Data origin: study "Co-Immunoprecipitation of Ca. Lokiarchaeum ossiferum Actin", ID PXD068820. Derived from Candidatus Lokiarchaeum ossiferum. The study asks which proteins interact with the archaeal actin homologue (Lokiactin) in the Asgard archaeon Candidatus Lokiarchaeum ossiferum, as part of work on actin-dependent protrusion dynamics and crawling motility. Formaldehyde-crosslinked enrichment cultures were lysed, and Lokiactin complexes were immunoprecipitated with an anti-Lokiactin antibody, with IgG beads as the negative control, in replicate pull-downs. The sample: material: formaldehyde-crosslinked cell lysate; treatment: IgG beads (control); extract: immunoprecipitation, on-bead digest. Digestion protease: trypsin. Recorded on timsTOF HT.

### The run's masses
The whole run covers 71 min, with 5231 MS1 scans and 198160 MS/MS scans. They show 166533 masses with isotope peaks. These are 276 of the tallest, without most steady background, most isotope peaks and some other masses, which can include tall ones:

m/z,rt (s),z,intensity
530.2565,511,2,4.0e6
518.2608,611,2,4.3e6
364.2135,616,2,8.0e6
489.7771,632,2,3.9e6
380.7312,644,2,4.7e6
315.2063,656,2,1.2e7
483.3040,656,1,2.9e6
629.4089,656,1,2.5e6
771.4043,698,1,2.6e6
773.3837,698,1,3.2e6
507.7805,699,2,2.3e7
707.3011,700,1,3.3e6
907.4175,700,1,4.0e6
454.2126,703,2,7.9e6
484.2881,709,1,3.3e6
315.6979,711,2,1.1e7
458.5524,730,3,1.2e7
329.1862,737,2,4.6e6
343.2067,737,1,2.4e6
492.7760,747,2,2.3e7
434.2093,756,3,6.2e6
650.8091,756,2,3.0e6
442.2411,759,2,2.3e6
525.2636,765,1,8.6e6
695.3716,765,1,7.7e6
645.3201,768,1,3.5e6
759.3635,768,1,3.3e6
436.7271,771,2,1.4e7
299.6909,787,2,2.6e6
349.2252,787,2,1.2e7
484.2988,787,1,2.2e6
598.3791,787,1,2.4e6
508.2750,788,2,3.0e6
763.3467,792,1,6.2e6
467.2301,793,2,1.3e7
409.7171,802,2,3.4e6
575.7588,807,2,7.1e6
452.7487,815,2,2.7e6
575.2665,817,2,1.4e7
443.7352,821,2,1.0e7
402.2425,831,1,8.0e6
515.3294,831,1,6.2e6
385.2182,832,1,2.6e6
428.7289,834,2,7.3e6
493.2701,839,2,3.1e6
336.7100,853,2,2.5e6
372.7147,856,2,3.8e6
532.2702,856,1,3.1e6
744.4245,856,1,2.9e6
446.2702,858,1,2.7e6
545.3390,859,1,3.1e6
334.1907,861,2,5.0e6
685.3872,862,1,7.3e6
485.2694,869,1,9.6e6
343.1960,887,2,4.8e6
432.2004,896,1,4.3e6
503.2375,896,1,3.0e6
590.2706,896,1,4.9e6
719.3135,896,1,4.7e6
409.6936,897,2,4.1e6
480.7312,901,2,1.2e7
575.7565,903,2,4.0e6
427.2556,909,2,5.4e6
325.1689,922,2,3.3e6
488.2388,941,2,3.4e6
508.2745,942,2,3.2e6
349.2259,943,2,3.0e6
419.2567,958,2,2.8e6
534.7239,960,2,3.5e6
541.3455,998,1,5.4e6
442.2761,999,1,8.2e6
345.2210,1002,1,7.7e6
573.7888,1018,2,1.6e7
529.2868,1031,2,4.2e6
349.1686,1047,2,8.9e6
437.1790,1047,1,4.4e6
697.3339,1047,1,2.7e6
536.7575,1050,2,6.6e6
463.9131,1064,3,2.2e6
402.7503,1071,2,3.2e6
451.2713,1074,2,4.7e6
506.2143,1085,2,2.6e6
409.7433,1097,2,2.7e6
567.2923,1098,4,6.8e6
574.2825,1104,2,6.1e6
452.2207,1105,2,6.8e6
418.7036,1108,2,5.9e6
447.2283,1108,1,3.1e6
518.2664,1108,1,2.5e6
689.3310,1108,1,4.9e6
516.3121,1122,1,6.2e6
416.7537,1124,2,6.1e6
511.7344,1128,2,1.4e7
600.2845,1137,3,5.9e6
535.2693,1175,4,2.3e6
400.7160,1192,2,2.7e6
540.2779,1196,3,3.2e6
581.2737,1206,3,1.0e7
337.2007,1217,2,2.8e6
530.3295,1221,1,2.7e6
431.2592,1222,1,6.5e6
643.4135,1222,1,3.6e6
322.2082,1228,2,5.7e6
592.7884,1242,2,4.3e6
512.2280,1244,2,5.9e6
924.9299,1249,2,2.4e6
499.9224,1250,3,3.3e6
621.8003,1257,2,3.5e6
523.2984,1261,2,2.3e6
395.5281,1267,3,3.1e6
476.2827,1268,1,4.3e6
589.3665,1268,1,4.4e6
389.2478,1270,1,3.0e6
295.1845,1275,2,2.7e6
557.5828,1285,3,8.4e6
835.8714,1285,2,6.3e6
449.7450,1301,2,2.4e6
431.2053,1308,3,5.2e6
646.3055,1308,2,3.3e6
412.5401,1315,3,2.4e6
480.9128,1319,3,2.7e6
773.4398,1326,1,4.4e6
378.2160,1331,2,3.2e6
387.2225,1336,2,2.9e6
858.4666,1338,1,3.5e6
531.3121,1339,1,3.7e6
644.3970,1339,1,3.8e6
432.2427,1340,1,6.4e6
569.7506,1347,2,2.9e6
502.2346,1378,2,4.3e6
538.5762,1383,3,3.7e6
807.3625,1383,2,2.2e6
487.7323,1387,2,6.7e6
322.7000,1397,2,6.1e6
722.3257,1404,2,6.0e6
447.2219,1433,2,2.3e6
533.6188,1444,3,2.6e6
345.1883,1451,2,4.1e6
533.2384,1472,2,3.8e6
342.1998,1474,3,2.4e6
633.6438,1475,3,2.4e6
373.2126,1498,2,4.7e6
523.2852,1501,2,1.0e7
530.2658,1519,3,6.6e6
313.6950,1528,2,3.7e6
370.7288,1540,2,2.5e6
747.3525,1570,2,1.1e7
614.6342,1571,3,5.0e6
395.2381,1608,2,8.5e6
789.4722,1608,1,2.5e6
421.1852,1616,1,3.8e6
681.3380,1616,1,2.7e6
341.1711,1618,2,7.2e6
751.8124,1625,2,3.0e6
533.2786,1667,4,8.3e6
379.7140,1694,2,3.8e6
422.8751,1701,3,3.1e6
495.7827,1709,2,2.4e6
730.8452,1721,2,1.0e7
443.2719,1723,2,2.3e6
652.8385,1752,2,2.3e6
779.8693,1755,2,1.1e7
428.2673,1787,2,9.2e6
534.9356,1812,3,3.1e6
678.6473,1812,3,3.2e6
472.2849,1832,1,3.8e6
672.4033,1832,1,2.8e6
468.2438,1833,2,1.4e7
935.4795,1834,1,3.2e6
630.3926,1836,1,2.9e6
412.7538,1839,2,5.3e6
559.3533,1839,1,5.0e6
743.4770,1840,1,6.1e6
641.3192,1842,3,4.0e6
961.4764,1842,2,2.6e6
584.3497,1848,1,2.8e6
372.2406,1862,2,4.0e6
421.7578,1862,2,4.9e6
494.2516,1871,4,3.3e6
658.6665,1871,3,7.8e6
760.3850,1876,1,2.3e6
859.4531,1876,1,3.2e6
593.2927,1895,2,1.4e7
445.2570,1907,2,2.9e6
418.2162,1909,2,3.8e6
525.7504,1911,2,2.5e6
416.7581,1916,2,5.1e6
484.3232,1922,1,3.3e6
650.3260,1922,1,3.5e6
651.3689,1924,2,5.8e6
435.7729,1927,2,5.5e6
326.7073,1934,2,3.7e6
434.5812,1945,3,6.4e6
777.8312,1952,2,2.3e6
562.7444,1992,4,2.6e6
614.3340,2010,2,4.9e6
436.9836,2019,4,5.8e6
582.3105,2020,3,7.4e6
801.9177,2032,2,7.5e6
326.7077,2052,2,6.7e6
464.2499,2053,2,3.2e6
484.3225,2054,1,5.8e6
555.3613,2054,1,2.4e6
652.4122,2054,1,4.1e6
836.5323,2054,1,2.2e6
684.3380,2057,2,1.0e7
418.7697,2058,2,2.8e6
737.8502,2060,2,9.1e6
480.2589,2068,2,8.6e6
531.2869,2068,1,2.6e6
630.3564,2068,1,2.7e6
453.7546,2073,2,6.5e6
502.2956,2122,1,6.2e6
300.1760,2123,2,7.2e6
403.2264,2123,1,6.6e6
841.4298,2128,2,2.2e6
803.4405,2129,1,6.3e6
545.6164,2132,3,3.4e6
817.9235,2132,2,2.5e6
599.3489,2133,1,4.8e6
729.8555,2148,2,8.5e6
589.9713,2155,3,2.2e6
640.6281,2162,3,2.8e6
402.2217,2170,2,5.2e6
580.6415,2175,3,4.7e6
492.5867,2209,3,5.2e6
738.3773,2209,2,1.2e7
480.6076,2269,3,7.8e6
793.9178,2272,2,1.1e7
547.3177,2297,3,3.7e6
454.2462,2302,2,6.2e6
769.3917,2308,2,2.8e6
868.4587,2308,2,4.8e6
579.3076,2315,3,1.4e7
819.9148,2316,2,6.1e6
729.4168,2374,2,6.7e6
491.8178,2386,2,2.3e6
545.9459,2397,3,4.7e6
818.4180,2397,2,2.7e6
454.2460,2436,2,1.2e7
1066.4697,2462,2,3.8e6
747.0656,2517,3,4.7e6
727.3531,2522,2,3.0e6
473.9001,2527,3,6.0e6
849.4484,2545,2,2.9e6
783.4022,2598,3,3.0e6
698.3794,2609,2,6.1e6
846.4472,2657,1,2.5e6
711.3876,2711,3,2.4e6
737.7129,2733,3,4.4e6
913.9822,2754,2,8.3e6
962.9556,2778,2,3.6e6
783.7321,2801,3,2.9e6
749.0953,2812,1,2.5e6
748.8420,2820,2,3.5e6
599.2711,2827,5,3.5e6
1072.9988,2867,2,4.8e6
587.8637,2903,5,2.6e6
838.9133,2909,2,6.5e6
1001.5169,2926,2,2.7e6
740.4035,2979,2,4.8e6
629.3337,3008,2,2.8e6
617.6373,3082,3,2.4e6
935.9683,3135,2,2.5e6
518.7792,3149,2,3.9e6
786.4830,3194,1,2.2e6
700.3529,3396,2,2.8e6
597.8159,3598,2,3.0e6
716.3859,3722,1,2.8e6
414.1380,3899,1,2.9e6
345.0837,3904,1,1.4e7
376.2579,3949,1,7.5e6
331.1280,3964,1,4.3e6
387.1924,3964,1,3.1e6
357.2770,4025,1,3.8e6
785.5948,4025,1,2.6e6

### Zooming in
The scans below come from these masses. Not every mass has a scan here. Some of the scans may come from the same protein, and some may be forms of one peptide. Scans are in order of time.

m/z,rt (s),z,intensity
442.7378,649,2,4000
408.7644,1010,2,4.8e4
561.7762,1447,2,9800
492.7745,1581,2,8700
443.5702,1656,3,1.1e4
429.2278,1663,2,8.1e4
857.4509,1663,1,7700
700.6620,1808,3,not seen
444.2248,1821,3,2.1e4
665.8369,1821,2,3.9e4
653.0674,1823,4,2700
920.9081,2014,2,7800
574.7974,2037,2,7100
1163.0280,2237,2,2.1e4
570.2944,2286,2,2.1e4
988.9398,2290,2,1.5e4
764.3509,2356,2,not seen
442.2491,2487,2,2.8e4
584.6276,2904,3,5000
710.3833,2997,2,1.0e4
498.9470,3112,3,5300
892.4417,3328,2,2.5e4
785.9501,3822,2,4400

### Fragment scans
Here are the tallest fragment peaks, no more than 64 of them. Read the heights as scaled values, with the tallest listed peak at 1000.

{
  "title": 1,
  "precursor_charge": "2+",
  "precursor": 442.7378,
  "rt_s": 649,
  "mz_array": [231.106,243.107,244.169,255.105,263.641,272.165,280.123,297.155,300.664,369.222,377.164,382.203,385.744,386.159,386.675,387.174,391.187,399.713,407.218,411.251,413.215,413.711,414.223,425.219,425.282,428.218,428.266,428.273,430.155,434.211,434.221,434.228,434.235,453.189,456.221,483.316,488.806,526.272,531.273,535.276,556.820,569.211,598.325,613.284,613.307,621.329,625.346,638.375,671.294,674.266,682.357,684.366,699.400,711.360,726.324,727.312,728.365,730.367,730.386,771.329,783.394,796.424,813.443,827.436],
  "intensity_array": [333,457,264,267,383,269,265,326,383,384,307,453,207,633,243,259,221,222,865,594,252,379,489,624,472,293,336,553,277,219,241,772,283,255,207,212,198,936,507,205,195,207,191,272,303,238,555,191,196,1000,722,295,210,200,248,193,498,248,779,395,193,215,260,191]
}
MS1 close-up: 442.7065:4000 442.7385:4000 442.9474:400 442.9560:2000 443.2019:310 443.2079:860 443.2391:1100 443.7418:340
What each peak is: {"y3": 428.273, "y6": 699.400, "y7": 813.443, "y7++": 407.218, "b3": 243.107, "b6": 613.307, "y3-NH3": 411.251, "y4-NH3": 526.272, "y4-NH3++": 263.641, "y5-NH3": 625.346, "y6-NH3": 682.357, "prec-NH3++": 434.228}
Candidates: {"ANGVDRPR": "70%"}
Source protein: Serine/threonine-protein kinase PknD (NEF87_002802, A0ABY6HSM2), if the peptide is right

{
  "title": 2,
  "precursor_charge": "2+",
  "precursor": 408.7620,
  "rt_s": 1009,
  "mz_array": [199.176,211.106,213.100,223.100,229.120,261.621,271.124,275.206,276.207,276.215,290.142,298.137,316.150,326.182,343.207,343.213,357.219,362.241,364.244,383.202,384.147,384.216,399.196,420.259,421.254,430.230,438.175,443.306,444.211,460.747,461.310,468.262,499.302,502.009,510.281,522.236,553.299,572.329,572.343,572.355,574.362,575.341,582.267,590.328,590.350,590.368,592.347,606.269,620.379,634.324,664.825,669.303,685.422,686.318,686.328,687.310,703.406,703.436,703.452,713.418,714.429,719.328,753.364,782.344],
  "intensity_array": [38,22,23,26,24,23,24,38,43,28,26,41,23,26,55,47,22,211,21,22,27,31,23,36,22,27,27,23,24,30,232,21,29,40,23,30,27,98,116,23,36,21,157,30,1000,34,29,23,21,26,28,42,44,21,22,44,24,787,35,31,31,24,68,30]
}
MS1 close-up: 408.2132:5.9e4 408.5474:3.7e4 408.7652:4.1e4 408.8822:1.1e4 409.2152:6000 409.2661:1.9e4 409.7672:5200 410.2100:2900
What each peak is: {"y2": 275.206, "y3": 362.241, "y4": 461.310, "y5": 590.350, "y6": 703.436, "y4-H2O": 443.306, "y5-H2O": 572.343, "y6-H2O": 685.422, "y6-H2O++": 343.213, "internal EV-H2O": 211.106, "internal EV": 229.120, "internal EVS": 316.150}
Candidates: {"ILEVSKK": "99%"}
Source protein: DZANK-type domain-containing protein (NEF87_000704, A0ABY6HPD2)

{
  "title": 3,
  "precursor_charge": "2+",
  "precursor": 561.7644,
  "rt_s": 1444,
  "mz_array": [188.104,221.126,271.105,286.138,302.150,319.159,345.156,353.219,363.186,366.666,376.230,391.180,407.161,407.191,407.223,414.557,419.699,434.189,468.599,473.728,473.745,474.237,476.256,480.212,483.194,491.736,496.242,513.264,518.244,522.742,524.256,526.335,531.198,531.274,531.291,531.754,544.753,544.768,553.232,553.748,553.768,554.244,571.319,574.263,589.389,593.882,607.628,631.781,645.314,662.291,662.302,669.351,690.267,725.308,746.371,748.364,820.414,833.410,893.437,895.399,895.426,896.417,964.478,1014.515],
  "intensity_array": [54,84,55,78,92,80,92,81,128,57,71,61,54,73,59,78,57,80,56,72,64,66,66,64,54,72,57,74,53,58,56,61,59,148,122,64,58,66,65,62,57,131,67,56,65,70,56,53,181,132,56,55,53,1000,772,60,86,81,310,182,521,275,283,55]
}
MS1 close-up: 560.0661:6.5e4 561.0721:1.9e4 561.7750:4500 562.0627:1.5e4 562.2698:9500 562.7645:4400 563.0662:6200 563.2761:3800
What each peak is: {"y3": 363.186, "y5": 531.274, "y6": 645.314, "y7": 746.371, "y8": 893.437, "y9": 964.478, "y5-H2O": 513.264, "y9-H2O++": 473.728, "b6-H2O": 574.263}
Candidates: {"SAAFTNPAESK": "90%"}
Source protein: Serine/threonine-protein kinase PknD (NEF87_002802, A0ABY6HSM2)

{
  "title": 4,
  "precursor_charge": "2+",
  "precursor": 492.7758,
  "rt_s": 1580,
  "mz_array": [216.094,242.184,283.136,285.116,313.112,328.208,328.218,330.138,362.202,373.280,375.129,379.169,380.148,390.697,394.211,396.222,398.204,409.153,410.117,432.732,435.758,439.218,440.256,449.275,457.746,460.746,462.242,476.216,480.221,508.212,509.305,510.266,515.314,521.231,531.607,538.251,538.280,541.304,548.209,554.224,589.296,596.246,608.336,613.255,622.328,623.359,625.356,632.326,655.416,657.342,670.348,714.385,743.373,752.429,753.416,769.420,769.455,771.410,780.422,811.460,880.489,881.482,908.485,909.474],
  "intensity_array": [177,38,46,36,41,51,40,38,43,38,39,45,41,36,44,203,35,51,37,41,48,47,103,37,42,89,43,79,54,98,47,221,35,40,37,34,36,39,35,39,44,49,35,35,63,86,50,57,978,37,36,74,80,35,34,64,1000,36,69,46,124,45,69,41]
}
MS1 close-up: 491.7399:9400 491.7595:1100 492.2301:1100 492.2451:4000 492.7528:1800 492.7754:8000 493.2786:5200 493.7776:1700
What each peak is: {"y3": 373.280, "y6": 655.416, "y6++": 328.208, "y7": 769.455, "b2": 216.094, "b3": 330.138, "y2-H2O": 242.184, "y7-NH3": 752.429, "y8-NH3": 880.489, "b3-NH3": 313.112, "internal PNA": 283.136, "internal PNAL": 396.222, "internal PNALL": 509.305}
Candidates: {"SQNPNALLK": "90%"}
Source protein: Uncharacterized protein (NEF87_001535, A0ABY6HP08)

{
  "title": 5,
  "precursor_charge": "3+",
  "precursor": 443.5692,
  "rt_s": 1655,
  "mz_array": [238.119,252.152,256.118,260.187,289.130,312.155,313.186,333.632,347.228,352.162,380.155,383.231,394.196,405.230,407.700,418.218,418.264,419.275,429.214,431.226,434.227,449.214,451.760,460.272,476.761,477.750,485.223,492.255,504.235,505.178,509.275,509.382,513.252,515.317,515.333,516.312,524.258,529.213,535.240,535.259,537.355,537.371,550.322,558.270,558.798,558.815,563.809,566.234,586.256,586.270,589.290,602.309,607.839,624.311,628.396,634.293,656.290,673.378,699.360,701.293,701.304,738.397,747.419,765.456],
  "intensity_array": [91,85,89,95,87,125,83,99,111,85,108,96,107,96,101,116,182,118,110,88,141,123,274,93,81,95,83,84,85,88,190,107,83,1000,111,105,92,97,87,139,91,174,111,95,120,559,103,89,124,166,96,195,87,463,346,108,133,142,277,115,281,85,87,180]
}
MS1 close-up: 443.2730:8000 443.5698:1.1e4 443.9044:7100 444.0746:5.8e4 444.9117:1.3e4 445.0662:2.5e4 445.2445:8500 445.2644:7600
What each peak is: {"y3": 347.228, "y4": 418.264, "y5": 515.317, "y6": 628.396, "y7": 765.456, "y7++": 383.231, "y8++": 451.760, "y9++": 509.275, "y10++": 558.815, "b3": 312.155, "b6": 701.304, "b7++": 407.700, "b10++": 535.259, "internal VDH": 352.162, "internal PVDH": 449.214, "internal PVDHH": 586.270, "internal PVDHHL": 699.360}
Candidates: {"DPVDHHLPASLK": "99%"}
Source protein: Uncharacterized protein (NEF87_001535, A0ABY6HP08)

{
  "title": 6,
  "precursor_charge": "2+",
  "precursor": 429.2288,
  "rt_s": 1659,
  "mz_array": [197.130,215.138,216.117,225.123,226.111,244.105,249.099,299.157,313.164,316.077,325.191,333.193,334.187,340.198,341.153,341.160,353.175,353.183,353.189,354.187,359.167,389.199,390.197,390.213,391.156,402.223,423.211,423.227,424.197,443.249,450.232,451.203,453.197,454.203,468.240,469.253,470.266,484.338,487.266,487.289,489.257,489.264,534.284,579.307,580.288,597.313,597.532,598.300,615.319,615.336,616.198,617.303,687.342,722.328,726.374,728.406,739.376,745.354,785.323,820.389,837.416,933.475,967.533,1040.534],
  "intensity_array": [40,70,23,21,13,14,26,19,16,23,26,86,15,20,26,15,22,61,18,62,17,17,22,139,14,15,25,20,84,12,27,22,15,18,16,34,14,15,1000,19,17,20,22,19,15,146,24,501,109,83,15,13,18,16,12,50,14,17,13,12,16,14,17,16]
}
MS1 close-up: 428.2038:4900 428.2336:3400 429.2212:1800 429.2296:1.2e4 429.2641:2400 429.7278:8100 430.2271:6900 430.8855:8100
What each peak is: {"y2": 333.193, "y3": 390.213, "y4": 487.266, "y5": 615.319, "y6": 728.406, "b4": 468.240, "y4-H2O": 469.253, "y5-NH3": 598.300, "b2-H2O": 225.123, "b3-H2O": 353.183, "b4-H2O": 450.232, "a2": 215.138, "internal PGW": 341.160}
Candidates: {"ELQPGWK": "99%"}
Source protein: DZANK-type domain-containing protein (NEF87_000704, A0ABY6HPD2)

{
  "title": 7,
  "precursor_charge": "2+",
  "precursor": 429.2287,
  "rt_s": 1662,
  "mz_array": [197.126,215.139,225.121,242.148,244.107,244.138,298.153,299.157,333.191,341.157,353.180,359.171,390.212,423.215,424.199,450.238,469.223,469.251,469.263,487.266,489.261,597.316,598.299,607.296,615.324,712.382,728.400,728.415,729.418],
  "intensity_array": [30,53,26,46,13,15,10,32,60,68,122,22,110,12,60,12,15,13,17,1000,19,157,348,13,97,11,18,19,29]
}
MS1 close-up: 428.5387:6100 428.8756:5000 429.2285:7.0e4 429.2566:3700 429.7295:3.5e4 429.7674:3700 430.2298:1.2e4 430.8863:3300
The same precursor as scan 6 and at about the same time. The peaks in common include that scan's y2, y3, y4, y5 and y6.
What each peak is: {"y2": 333.191, "y3": 390.212, "y4": 487.266, "y4++": 244.138, "y5": 615.324, "y6": 728.415, "y5-NH3": 598.299, "b2-H2O": 225.121, "b3-H2O": 353.180, "b4-H2O": 450.238, "a2": 215.139, "internal LQ": 242.148, "internal GW": 244.107, "internal QPGW": 469.223}
Candidates: {"ELQPGWK": "99%"}
Source protein: DZANK-type domain-containing protein (NEF87_000704, A0ABY6HPD2)

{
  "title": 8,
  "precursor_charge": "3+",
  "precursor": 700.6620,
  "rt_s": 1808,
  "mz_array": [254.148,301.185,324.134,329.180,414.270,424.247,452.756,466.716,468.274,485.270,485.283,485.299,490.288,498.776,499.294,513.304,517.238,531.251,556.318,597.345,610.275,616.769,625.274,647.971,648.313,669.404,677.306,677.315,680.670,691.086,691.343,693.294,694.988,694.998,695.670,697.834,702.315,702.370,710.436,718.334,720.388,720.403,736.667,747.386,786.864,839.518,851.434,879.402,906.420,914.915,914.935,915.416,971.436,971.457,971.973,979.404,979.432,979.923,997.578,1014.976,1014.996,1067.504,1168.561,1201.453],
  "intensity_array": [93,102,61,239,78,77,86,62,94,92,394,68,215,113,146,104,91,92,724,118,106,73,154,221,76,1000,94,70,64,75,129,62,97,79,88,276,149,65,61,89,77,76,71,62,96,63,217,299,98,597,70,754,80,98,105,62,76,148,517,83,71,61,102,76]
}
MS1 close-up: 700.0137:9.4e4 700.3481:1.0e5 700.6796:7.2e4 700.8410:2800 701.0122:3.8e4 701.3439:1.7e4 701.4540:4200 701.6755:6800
What each peak is: {"y6": 720.388, "y7": 851.434, "y9": 1067.504, "y10": 1168.561, "y15++": 879.402, "y16++": 914.915, "y16+++": 610.275, "y17++": 971.457, "y17+++": 647.971, "y18++": 1014.976, "b9++": 466.716, "b10++": 517.238, "b12++": 625.274, "b3-H2O": 254.148, "b7-H2O": 648.313, "prec-NH3+++": 694.988, "internal SIAG": 329.180, "y16++ M+1": 915.416}
Candidates: {"ASIAGEHHETSEMYPEIAK": "90%"}
Source protein: Ferritin-like diiron domain-containing protein (NEF87_002171, A0ABY6HTK6)

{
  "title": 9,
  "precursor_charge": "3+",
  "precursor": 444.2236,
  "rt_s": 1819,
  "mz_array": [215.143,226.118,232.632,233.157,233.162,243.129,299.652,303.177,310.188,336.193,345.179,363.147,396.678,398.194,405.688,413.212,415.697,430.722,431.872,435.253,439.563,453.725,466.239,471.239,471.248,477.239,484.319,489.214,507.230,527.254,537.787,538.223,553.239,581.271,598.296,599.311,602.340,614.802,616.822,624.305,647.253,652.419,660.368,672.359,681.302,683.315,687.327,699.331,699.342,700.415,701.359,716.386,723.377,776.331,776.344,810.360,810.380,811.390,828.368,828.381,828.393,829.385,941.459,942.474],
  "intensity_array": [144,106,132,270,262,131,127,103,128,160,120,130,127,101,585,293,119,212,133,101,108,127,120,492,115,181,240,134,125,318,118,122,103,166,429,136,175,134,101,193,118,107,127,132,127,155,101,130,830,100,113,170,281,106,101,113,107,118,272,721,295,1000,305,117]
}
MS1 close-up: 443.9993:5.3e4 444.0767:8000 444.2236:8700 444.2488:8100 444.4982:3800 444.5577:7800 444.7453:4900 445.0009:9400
What each peak is: {"y3": 413.212, "y4": 527.254, "y5": 598.296, "y5++": 299.652, "y6": 699.342, "y7": 828.381, "y8": 941.459, "y8++": 471.239, "y5-NH3": 581.271, "y7-H2O": 810.380, "y7-H2O++": 405.688}
Candidates: {"EIFLETANHEK": "99%"}
Source protein: Ferritin-like diiron domain-containing protein (NEF87_002171, A0ABY6HTK6)

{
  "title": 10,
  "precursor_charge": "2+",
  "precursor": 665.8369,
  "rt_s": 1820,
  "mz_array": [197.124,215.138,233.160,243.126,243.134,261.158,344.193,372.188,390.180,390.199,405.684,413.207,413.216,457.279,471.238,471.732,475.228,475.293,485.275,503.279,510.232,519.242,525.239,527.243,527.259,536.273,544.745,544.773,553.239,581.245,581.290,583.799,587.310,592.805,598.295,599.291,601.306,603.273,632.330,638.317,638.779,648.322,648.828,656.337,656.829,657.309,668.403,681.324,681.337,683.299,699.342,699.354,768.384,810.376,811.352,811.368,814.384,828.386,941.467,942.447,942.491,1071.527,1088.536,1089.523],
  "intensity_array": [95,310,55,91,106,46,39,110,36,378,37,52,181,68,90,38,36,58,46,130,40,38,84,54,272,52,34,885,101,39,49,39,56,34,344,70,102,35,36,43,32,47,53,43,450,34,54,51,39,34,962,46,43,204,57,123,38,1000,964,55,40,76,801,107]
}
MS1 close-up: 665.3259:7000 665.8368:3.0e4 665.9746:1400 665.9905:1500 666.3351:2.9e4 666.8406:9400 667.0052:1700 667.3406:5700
Same neutral mass as scan 9, in a different charge state and at about the same time. The peaks in common include that scan's y3, y4, y5, y6, y7, y8 and y8++.
What each peak is: {"y3": 413.216, "y4": 527.259, "y5": 598.295, "y6": 699.342, "y7": 828.386, "y8": 941.467, "y8++": 471.238, "y9": 1088.536, "y9++": 544.773, "b2": 243.134, "b3": 390.199, "b5": 632.330, "y4-NH3": 510.232, "y6-H2O": 681.337, "y7-H2O": 810.376, "y7-NH3": 811.352, "y10-NH3++": 592.805, "b3-H2O": 372.188, "b4-H2O": 485.275, "a2": 215.138, "prec-H2O++": 656.829, "internal IF": 261.158}
Candidates: {"EIFLETANHEK": "99%"}
Source protein: Ferritin-like diiron domain-containing protein (NEF87_002171, A0ABY6HTK6)

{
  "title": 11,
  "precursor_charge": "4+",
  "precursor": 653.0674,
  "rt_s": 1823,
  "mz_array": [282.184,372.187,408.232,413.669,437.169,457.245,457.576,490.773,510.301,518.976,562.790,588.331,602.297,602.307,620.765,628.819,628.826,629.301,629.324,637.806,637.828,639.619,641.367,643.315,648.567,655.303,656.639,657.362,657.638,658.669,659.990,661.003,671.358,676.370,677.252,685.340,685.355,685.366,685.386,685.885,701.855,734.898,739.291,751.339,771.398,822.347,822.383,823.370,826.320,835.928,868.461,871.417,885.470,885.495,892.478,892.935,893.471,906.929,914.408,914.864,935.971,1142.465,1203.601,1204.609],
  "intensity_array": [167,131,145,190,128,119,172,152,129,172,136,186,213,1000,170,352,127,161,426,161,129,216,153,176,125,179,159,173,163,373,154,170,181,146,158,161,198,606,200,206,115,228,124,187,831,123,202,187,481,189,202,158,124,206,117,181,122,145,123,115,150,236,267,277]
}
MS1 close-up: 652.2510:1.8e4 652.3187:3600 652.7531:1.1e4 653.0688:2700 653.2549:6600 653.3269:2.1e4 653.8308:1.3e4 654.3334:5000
What each peak is: {"y6": 739.291, "y7": 826.320, "y7++": 413.669, "y11++": 620.765, "b15++": 628.819, "b16++": 685.366, "b16+++": 457.245, "b17++": 734.898, "b19++": 835.928, "b20++": 892.478, "b21++": 935.971, "b11-H2O++": 490.773, "b13-H2O++": 562.790, "b16-H2O++": 676.370, "prec-H2O++++": 648.567, "b16+++ M+1": 457.576, "b15++ M+1": 629.324}
Candidates: {"RKGGTAPTAASSGGGIVSDLSC(cam)QSC(cam)GK": "60%"}
Source protein: DZANK-type domain-containing protein (NEF87_000704, A0ABY6HPD2), if the peptide is right

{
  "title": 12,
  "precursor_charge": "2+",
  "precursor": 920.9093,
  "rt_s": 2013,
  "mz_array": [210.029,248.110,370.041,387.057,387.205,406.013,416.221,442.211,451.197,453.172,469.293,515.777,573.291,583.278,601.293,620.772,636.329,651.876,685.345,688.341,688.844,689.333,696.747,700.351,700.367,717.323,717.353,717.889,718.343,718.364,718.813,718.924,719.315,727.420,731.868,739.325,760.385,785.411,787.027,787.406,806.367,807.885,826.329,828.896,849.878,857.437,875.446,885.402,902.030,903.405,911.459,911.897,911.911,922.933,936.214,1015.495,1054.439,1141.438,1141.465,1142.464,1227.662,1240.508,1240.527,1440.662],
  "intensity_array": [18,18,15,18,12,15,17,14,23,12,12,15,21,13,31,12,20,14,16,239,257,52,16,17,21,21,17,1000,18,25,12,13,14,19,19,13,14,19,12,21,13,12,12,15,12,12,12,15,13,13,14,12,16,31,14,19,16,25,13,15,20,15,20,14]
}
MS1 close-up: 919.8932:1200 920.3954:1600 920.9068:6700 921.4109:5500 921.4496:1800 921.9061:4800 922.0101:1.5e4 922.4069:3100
What each peak is: {"y4": 451.197, "y7": 826.329, "y9": 1054.439, "y10": 1141.465, "y11": 1240.527, "y11++": 620.772, "y16++": 806.367, "y17++": 849.878, "y18++": 885.402, "b8": 601.293, "b9": 700.367, "b10": 787.406, "b12": 1015.495, "b8-H2O": 583.278, "prec-H2O++": 911.911, "y10 M+1": 1142.464}
Candidates: {"AASSGGGIVSDLSC(cam)QSC(cam)GK": "85%"}
Source protein: DZANK-type domain-containing protein (NEF87_000704, A0ABY6HPD2)

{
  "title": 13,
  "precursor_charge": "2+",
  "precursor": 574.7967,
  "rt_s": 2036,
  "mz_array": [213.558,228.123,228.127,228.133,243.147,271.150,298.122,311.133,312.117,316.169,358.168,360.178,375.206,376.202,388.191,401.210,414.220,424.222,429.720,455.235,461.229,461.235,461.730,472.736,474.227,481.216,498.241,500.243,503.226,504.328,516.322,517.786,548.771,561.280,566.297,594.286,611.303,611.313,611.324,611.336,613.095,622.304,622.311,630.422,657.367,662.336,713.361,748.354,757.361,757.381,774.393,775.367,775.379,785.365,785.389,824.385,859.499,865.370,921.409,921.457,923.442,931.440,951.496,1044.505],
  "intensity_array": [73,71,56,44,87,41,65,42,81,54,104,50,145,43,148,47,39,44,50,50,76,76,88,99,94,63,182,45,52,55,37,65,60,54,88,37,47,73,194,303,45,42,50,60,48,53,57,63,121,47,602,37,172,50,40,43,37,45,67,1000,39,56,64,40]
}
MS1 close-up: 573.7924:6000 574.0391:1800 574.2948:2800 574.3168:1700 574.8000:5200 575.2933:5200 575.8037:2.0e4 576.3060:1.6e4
What each peak is: {"y4": 498.241, "y5": 611.324, "y6": 774.393, "y7": 921.457, "y7++": 461.235, "b2": 228.133, "b3": 375.206, "y4-NH3": 481.216, "y6-NH3": 757.361, "internal IFY": 424.222, "internal FYIH": 561.280}
Candidates: {"NIFYIHEGR": "95%"}
Source protein: Serine/threonine-protein kinase PknD (NEF87_002802, A0ABY6HSM2)

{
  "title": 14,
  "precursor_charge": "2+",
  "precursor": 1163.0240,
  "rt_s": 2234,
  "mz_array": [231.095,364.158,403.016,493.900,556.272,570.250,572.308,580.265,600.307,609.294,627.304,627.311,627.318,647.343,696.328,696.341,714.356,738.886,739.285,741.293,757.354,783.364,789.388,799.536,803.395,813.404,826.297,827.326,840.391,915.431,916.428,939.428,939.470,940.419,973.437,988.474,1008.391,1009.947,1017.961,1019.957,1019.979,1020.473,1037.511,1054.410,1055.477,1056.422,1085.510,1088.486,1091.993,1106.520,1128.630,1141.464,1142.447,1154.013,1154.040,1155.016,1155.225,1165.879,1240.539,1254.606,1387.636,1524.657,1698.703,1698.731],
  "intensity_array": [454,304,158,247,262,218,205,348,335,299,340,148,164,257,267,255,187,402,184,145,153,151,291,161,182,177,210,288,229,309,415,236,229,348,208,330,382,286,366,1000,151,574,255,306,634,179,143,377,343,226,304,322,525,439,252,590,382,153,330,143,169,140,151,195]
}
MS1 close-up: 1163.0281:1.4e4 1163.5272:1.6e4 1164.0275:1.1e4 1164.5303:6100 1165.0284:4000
Compared with scan 12, the neutral mass is about 484.23 Da heavier. The peaks in common include that scan's y10 and y11. Shifted by that mass: that scan's b8 to 1085.510 (b14 here).
What each peak is: {"y6": 739.285, "y9": 1054.410, "y10": 1141.464, "y11": 1240.539, "y15": 1524.657, "y17": 1698.731, "y21++": 1019.957, "y22++": 1055.477, "b7": 556.272, "b8": 627.311, "b12": 915.431, "b14": 1085.510, "b8-H2O": 609.294, "b9-H2O": 696.328, "b10-H2O": 783.364, "b11-H2O": 840.391, "prec-H2O++": 1154.013}
Candidates: {"GGTAPTAASSGGGIVSDLSC(cam)QSC(cam)GK": "90%"}
Source protein: DZANK-type domain-containing protein (NEF87_000704, A0ABY6HPD2)

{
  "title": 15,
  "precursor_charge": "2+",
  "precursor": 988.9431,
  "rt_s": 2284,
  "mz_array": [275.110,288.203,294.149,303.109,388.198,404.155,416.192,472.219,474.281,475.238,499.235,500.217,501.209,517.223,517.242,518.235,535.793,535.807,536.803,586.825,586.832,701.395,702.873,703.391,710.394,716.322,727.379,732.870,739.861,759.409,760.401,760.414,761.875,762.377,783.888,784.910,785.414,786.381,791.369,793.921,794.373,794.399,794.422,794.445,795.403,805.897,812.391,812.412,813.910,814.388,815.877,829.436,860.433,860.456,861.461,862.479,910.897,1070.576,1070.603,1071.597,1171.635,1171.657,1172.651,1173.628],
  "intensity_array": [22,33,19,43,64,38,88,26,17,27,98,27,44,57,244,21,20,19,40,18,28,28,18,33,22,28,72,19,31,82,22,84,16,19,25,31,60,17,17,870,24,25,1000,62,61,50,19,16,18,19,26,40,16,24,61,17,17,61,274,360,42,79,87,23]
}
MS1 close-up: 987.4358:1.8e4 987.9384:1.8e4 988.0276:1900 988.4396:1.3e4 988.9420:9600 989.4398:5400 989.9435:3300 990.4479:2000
What each peak is: none
Candidates: none found

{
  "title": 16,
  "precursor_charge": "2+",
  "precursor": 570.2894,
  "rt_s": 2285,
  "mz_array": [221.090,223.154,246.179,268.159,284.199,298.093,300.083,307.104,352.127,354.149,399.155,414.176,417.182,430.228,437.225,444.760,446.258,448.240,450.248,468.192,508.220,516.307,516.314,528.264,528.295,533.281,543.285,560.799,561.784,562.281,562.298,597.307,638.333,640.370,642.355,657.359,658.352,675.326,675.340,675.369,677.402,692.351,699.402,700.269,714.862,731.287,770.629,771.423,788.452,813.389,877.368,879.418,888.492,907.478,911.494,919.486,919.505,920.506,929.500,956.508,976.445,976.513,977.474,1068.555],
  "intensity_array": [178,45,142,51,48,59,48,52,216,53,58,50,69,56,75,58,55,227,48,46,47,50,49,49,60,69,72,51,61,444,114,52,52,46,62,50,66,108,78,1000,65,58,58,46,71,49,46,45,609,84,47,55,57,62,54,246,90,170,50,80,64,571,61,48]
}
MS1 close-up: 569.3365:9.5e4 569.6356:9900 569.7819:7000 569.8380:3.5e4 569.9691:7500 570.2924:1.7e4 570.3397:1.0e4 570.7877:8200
What each peak is: {"y2": 246.179, "y4": 448.240, "y5": 562.281, "y6": 675.369, "y7": 788.452, "y8": 919.486, "y9": 976.513, "b2": 221.090, "b3": 352.127, "b6": 692.351, "y4-H2O": 430.228, "y6-H2O": 657.359, "y6-NH3": 658.352, "y7-NH3": 771.423, "b6-NH3": 675.326, "b8-NH3": 877.368, "b9-NH3": 976.445, "prec-NH3++": 561.784}
Candidates: {"YGMLLNSDVK": "99%"}
Source protein: Uncharacterized protein (NEF87_001535, A0ABY6HP08)

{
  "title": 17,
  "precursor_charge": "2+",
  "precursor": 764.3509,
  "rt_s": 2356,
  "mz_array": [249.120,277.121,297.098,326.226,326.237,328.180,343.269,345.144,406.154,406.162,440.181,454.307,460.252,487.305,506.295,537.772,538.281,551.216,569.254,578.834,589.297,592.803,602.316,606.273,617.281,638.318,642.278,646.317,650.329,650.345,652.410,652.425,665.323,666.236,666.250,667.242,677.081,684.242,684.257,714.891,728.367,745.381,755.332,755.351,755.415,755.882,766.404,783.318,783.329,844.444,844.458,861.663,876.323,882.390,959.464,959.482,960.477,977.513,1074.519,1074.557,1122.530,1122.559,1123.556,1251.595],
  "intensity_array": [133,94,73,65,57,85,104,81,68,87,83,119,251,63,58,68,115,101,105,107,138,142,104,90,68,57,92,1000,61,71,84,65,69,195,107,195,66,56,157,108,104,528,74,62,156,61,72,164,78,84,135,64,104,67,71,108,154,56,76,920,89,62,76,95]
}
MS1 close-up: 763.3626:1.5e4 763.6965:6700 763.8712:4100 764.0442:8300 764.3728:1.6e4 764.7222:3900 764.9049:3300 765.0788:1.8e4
What each peak is: {"y5": 460.252, "y6": 589.297, "y7": 646.317, "y8": 745.381, "y9": 844.458, "y10": 959.482, "y11": 1122.530, "y12": 1251.595, "b2": 277.121, "b3": 406.162, "b5": 684.257, "b6": 783.318, "b7": 882.390, "y8-NH3": 728.367, "y12-H2O++": 617.281, "b4-H2O": 551.216, "b5-H2O": 666.236, "a2": 249.120, "prec-H2O++": 755.351, "internal FEY": 440.181}
Candidates: {"EFEYDVVGEAANGK": "99%"}
Source protein: Protein-glutamate methylesterase/protein-glutamine glutaminase (NEF87_000977, A0ABY6HQL8)

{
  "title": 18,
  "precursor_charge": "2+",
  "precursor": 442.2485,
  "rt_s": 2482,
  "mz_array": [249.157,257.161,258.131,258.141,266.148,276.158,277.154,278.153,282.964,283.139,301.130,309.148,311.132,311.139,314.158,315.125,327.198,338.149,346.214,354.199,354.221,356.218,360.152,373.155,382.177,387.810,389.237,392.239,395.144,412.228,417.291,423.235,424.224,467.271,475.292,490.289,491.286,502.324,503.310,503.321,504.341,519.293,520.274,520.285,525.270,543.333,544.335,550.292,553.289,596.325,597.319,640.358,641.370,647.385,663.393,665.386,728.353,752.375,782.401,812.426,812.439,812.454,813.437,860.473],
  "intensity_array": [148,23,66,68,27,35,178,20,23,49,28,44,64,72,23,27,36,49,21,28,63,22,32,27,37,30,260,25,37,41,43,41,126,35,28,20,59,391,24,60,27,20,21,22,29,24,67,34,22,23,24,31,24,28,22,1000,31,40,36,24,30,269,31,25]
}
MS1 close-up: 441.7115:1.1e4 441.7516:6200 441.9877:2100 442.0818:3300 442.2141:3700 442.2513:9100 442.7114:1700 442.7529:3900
What each peak is: {"y2": 276.158, "y3": 389.237, "y4": 502.324, "y5": 665.386, "y6": 812.454, "b3": 382.177, "internal YI": 277.154, "internal FY": 311.139, "internal ILE": 356.218, "internal FYI": 424.224}
Candidates: {"AFYILEK": "99%"}
Source protein: DZANK-type domain-containing protein (NEF87_000704, A0ABY6HPD2)

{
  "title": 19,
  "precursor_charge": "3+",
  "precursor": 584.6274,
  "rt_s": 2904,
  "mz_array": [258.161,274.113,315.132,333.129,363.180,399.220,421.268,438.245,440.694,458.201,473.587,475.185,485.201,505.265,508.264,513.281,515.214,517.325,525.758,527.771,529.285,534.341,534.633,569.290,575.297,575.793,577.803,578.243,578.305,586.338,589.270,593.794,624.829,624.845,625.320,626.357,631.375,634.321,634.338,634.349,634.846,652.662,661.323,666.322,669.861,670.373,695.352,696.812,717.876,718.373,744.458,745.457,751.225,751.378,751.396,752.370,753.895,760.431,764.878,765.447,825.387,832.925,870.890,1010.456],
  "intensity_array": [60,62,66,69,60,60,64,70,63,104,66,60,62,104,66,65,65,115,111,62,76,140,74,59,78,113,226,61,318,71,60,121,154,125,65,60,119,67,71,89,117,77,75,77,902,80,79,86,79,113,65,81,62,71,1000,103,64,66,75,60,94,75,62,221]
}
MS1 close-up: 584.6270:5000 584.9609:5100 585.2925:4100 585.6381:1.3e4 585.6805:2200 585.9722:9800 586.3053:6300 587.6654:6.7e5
What each peak is: {"y4": 534.341, "y8++": 513.281, "y9++": 577.803, "y10++": 634.338, "y11++": 669.861, "y12++": 751.396, "y13++": 832.925, "b4": 485.201, "b11++": 666.322, "y9-NH3++": 569.290, "y9++ M+1": 578.305}
Candidates: {"SYYAIEGYRDIVFR": "99%"}
Source protein: DZANK-type domain-containing protein (NEF87_000704, A0ABY6HPD2)

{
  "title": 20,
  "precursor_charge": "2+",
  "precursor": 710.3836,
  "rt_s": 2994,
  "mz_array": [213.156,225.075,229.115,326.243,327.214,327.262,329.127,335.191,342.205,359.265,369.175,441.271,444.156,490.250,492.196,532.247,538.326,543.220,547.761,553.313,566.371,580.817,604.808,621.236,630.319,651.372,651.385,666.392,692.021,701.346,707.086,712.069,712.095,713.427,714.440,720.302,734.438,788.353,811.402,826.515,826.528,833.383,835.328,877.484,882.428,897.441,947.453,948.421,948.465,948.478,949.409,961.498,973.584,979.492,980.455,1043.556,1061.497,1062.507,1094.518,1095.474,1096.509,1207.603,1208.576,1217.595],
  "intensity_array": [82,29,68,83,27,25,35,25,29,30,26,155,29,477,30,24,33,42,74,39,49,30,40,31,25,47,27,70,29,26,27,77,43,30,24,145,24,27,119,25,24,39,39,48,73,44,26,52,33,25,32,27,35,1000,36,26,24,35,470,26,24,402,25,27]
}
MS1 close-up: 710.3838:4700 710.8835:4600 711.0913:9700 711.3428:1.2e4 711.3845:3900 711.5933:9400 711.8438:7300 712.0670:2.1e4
What each peak is: {"y3": 359.265, "y5": 651.372, "y6": 811.402, "y8": 979.492, "y8++": 490.250, "y9": 1094.518, "y9++": 547.761, "y10": 1207.603, "b3": 326.243, "b4": 441.271, "b5": 538.326, "b9": 1061.497, "internal PAC(cam)": 329.127, "internal LLD": 342.205, "internal DPAC(cam)": 444.156, "internal PAC(cam)YE": 621.236, "internal PAC(cam)YEV": 720.302}
Candidates: {"VLLDPAC(cam)YEVIK": "99%"}
Source protein: Uncharacterized protein (NEF87_001535, A0ABY6HP08)

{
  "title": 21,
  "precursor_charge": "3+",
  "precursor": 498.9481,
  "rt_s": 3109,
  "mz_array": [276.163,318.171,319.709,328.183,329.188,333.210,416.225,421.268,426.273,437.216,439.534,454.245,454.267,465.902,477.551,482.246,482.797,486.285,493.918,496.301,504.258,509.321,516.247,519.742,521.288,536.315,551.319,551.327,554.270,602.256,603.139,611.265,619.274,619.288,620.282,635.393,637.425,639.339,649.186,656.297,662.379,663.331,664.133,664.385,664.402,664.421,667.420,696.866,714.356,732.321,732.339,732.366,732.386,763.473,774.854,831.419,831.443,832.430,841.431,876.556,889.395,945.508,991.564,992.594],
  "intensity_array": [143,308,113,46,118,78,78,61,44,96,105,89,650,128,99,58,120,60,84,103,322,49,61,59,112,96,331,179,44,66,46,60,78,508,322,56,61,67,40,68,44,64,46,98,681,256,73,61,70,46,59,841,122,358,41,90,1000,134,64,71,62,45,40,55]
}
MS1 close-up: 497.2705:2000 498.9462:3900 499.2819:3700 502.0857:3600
What each peak is: {"y4": 318.171, "y5": 504.258, "y6": 619.288, "y7": 732.366, "y8": 831.443, "y8++": 416.225, "y10++": 521.288, "b4": 454.267, "b5": 551.319, "b5++": 276.163, "b6": 664.402, "b7": 763.473, "b8": 876.556, "b9": 991.564, "b9++": 496.301, "y6-NH3": 602.256, "y7-H2O": 714.356, "a4": 426.273}
Candidates: {"KDPLPIVIDWGGGK": "99%"}
Source protein: Serine/threonine-protein kinase PknD (NEF87_002802, A0ABY6HSM2)

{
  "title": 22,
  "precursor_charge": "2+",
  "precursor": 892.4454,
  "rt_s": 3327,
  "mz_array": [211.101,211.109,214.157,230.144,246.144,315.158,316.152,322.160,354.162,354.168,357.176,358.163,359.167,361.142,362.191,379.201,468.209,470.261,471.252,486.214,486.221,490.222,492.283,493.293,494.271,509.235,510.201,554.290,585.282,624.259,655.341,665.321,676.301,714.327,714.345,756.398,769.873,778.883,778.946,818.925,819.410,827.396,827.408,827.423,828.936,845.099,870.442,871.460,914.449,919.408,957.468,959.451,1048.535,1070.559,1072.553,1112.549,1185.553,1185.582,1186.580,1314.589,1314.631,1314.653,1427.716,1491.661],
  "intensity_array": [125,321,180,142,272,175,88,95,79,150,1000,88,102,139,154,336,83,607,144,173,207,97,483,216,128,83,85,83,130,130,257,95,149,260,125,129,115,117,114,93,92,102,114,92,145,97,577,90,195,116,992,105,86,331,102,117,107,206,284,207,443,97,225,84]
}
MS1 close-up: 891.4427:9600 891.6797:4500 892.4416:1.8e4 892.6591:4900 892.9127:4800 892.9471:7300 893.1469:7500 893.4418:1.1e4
What each peak is: {"y3": 379.201, "y4": 492.283, "y5": 655.341, "y6": 756.398, "y7": 870.442, "y8": 957.468, "y9": 1070.559, "y10": 1185.582, "y11": 1314.631, "y12": 1427.716, "y12++": 714.345, "b3": 357.176, "b4": 470.261, "b6": 714.327, "b7": 827.408, "b8": 914.449, "y13-NH3++": 769.873, "y14-H2O++": 818.925, "y14-NH3++": 819.410, "b2-H2O": 211.109, "internal DIS": 316.152, "internal IED": 358.163, "internal QIED": 486.221, "y10 M+1": 1186.580}
Candidates: {"(ac)-SVQIEDISNTYIMTK": "99%"}
Source protein: DZANK-type domain-containing protein (NEF87_000704, A0ABY6HPD2)

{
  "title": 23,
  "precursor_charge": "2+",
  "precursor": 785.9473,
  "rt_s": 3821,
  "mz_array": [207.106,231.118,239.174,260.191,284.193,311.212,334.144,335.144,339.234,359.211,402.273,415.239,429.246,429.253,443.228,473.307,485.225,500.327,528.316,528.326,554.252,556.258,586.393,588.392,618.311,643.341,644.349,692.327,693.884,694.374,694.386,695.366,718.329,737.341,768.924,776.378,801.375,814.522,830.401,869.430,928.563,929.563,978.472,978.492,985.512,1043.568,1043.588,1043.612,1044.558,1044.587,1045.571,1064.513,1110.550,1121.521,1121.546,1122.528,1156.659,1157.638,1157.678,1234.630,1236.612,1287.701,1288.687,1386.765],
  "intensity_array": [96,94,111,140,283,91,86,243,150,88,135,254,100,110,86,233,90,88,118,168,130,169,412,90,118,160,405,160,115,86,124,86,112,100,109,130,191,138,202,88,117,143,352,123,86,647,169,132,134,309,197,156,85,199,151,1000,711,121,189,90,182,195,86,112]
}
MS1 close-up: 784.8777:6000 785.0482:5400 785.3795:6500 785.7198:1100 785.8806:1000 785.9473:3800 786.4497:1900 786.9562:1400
What each peak is: {"y4": 402.273, "y5": 473.307, "y6": 586.393, "y9": 928.563, "y10": 1043.568, "y11": 1156.659, "y12": 1287.701, "y12++": 644.349, "y13": 1386.765, "y13++": 693.884, "b3": 284.193, "b4": 415.239, "b5": 528.326, "b6": 643.341, "b9": 985.512, "a5": 500.327, "y13++ M+1": 694.386}
Candidates: {"IAVMLDDNIIAAALK": "99%"}
Source protein: DZANK-type domain-containing protein (NEF87_000704, A0ABY6HPD2)

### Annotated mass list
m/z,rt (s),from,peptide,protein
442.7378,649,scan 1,ANGVDRPR (uncertain),"Serine/threonine-protein kinase PknD (A0ABY6HSM2), if the peptide is right"
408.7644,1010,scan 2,ILEVSKK,DZANK-type domain-containing protein (A0ABY6HPD2)
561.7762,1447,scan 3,SAAFTNPAESK,Serine/threonine-protein kinase PknD (A0ABY6HSM2)
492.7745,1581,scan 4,SQNPNALLK,Uncharacterized protein (A0ABY6HP08)
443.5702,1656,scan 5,DPVDHHLPASLK,Uncharacterized protein (A0ABY6HP08)
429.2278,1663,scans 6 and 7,ELQPGWK,DZANK-type domain-containing protein (A0ABY6HPD2)
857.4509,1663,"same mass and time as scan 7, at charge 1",ELQPGWK,DZANK-type domain-containing protein (A0ABY6HPD2)
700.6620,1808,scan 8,ASIAGEHHETSEMYPEIAK,Ferritin-like diiron domain-containing protein (A0ABY6HTK6)
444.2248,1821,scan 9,EIFLETANHEK,Ferritin-like diiron domain-containing protein (A0ABY6HTK6)
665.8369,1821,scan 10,EIFLETANHEK,Ferritin-like diiron domain-containing protein (A0ABY6HTK6)
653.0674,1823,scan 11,RKGGTAPTAASSGGGIVSDLSC(cam)QSC(cam)GK (uncertain),"DZANK-type domain-containing protein (A0ABY6HPD2), if the peptide is right"
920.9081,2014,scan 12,AASSGGGIVSDLSC(cam)QSC(cam)GK,DZANK-type domain-containing protein (A0ABY6HPD2)
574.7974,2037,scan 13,NIFYIHEGR,Serine/threonine-protein kinase PknD (A0ABY6HSM2)
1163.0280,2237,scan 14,GGTAPTAASSGGGIVSDLSC(cam)QSC(cam)GK,DZANK-type domain-containing protein (A0ABY6HPD2)
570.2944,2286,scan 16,YGMLLNSDVK,Uncharacterized protein (A0ABY6HP08)
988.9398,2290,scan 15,unassigned,-
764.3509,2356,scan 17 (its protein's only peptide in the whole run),EFEYDVVGEAANGK,Protein-glutamate methylesterase/protein-glutamine glutaminase (A0ABY6HQL8) (rests on one peptide)
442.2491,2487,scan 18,AFYILEK,DZANK-type domain-containing protein (A0ABY6HPD2)
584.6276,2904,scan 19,SYYAIEGYRDIVFR,DZANK-type domain-containing protein (A0ABY6HPD2)
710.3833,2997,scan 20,VLLDPAC(cam)YEVIK,Uncharacterized protein (A0ABY6HP08)
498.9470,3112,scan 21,KDPLPIVIDWGGGK,Serine/threonine-protein kinase PknD (A0ABY6HSM2)
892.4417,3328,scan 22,(ac)-SVQIEDISNTYIMTK,DZANK-type domain-containing protein (A0ABY6HPD2)
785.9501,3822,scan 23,IAVMLDDNIIAAALK,DZANK-type domain-containing protein (A0ABY6HPD2)

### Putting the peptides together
- Scans 2, 6, 7, 12, 14, 18, 19, 22 and 23: 8 peptides of DZANK-type domain-containing protein (NEF87_000704, A0ABY6HPD2). These scans cover residues 2-16, 41-55, 79-85, 94-107, 123-129, 187-211 and 237-243 of its 252 residues. Scan 11 may belong here too.
- Scans 3, 13 and 21: 3 peptides of Serine/threonine-protein kinase PknD (NEF87_002802, A0ABY6HSM2). These scans cover residues 53-63, 170-183 and 393-401 of its 447 residues. Scan 1 may belong here too.
- Scans 4, 5, 16 and 20: 4 peptides of Uncharacterized protein (NEF87_001535, A0ABY6HP08). These scans cover residues 127-136, 214-225, 253-264 and 340-348 of its 377 residues.
- Scans 8, 9 and 10: 2 peptides of Ferritin-like diiron domain-containing protein (NEF87_002171, A0ABY6HTK6). These scans cover residues 56-66 and 110-128 of its 213 residues.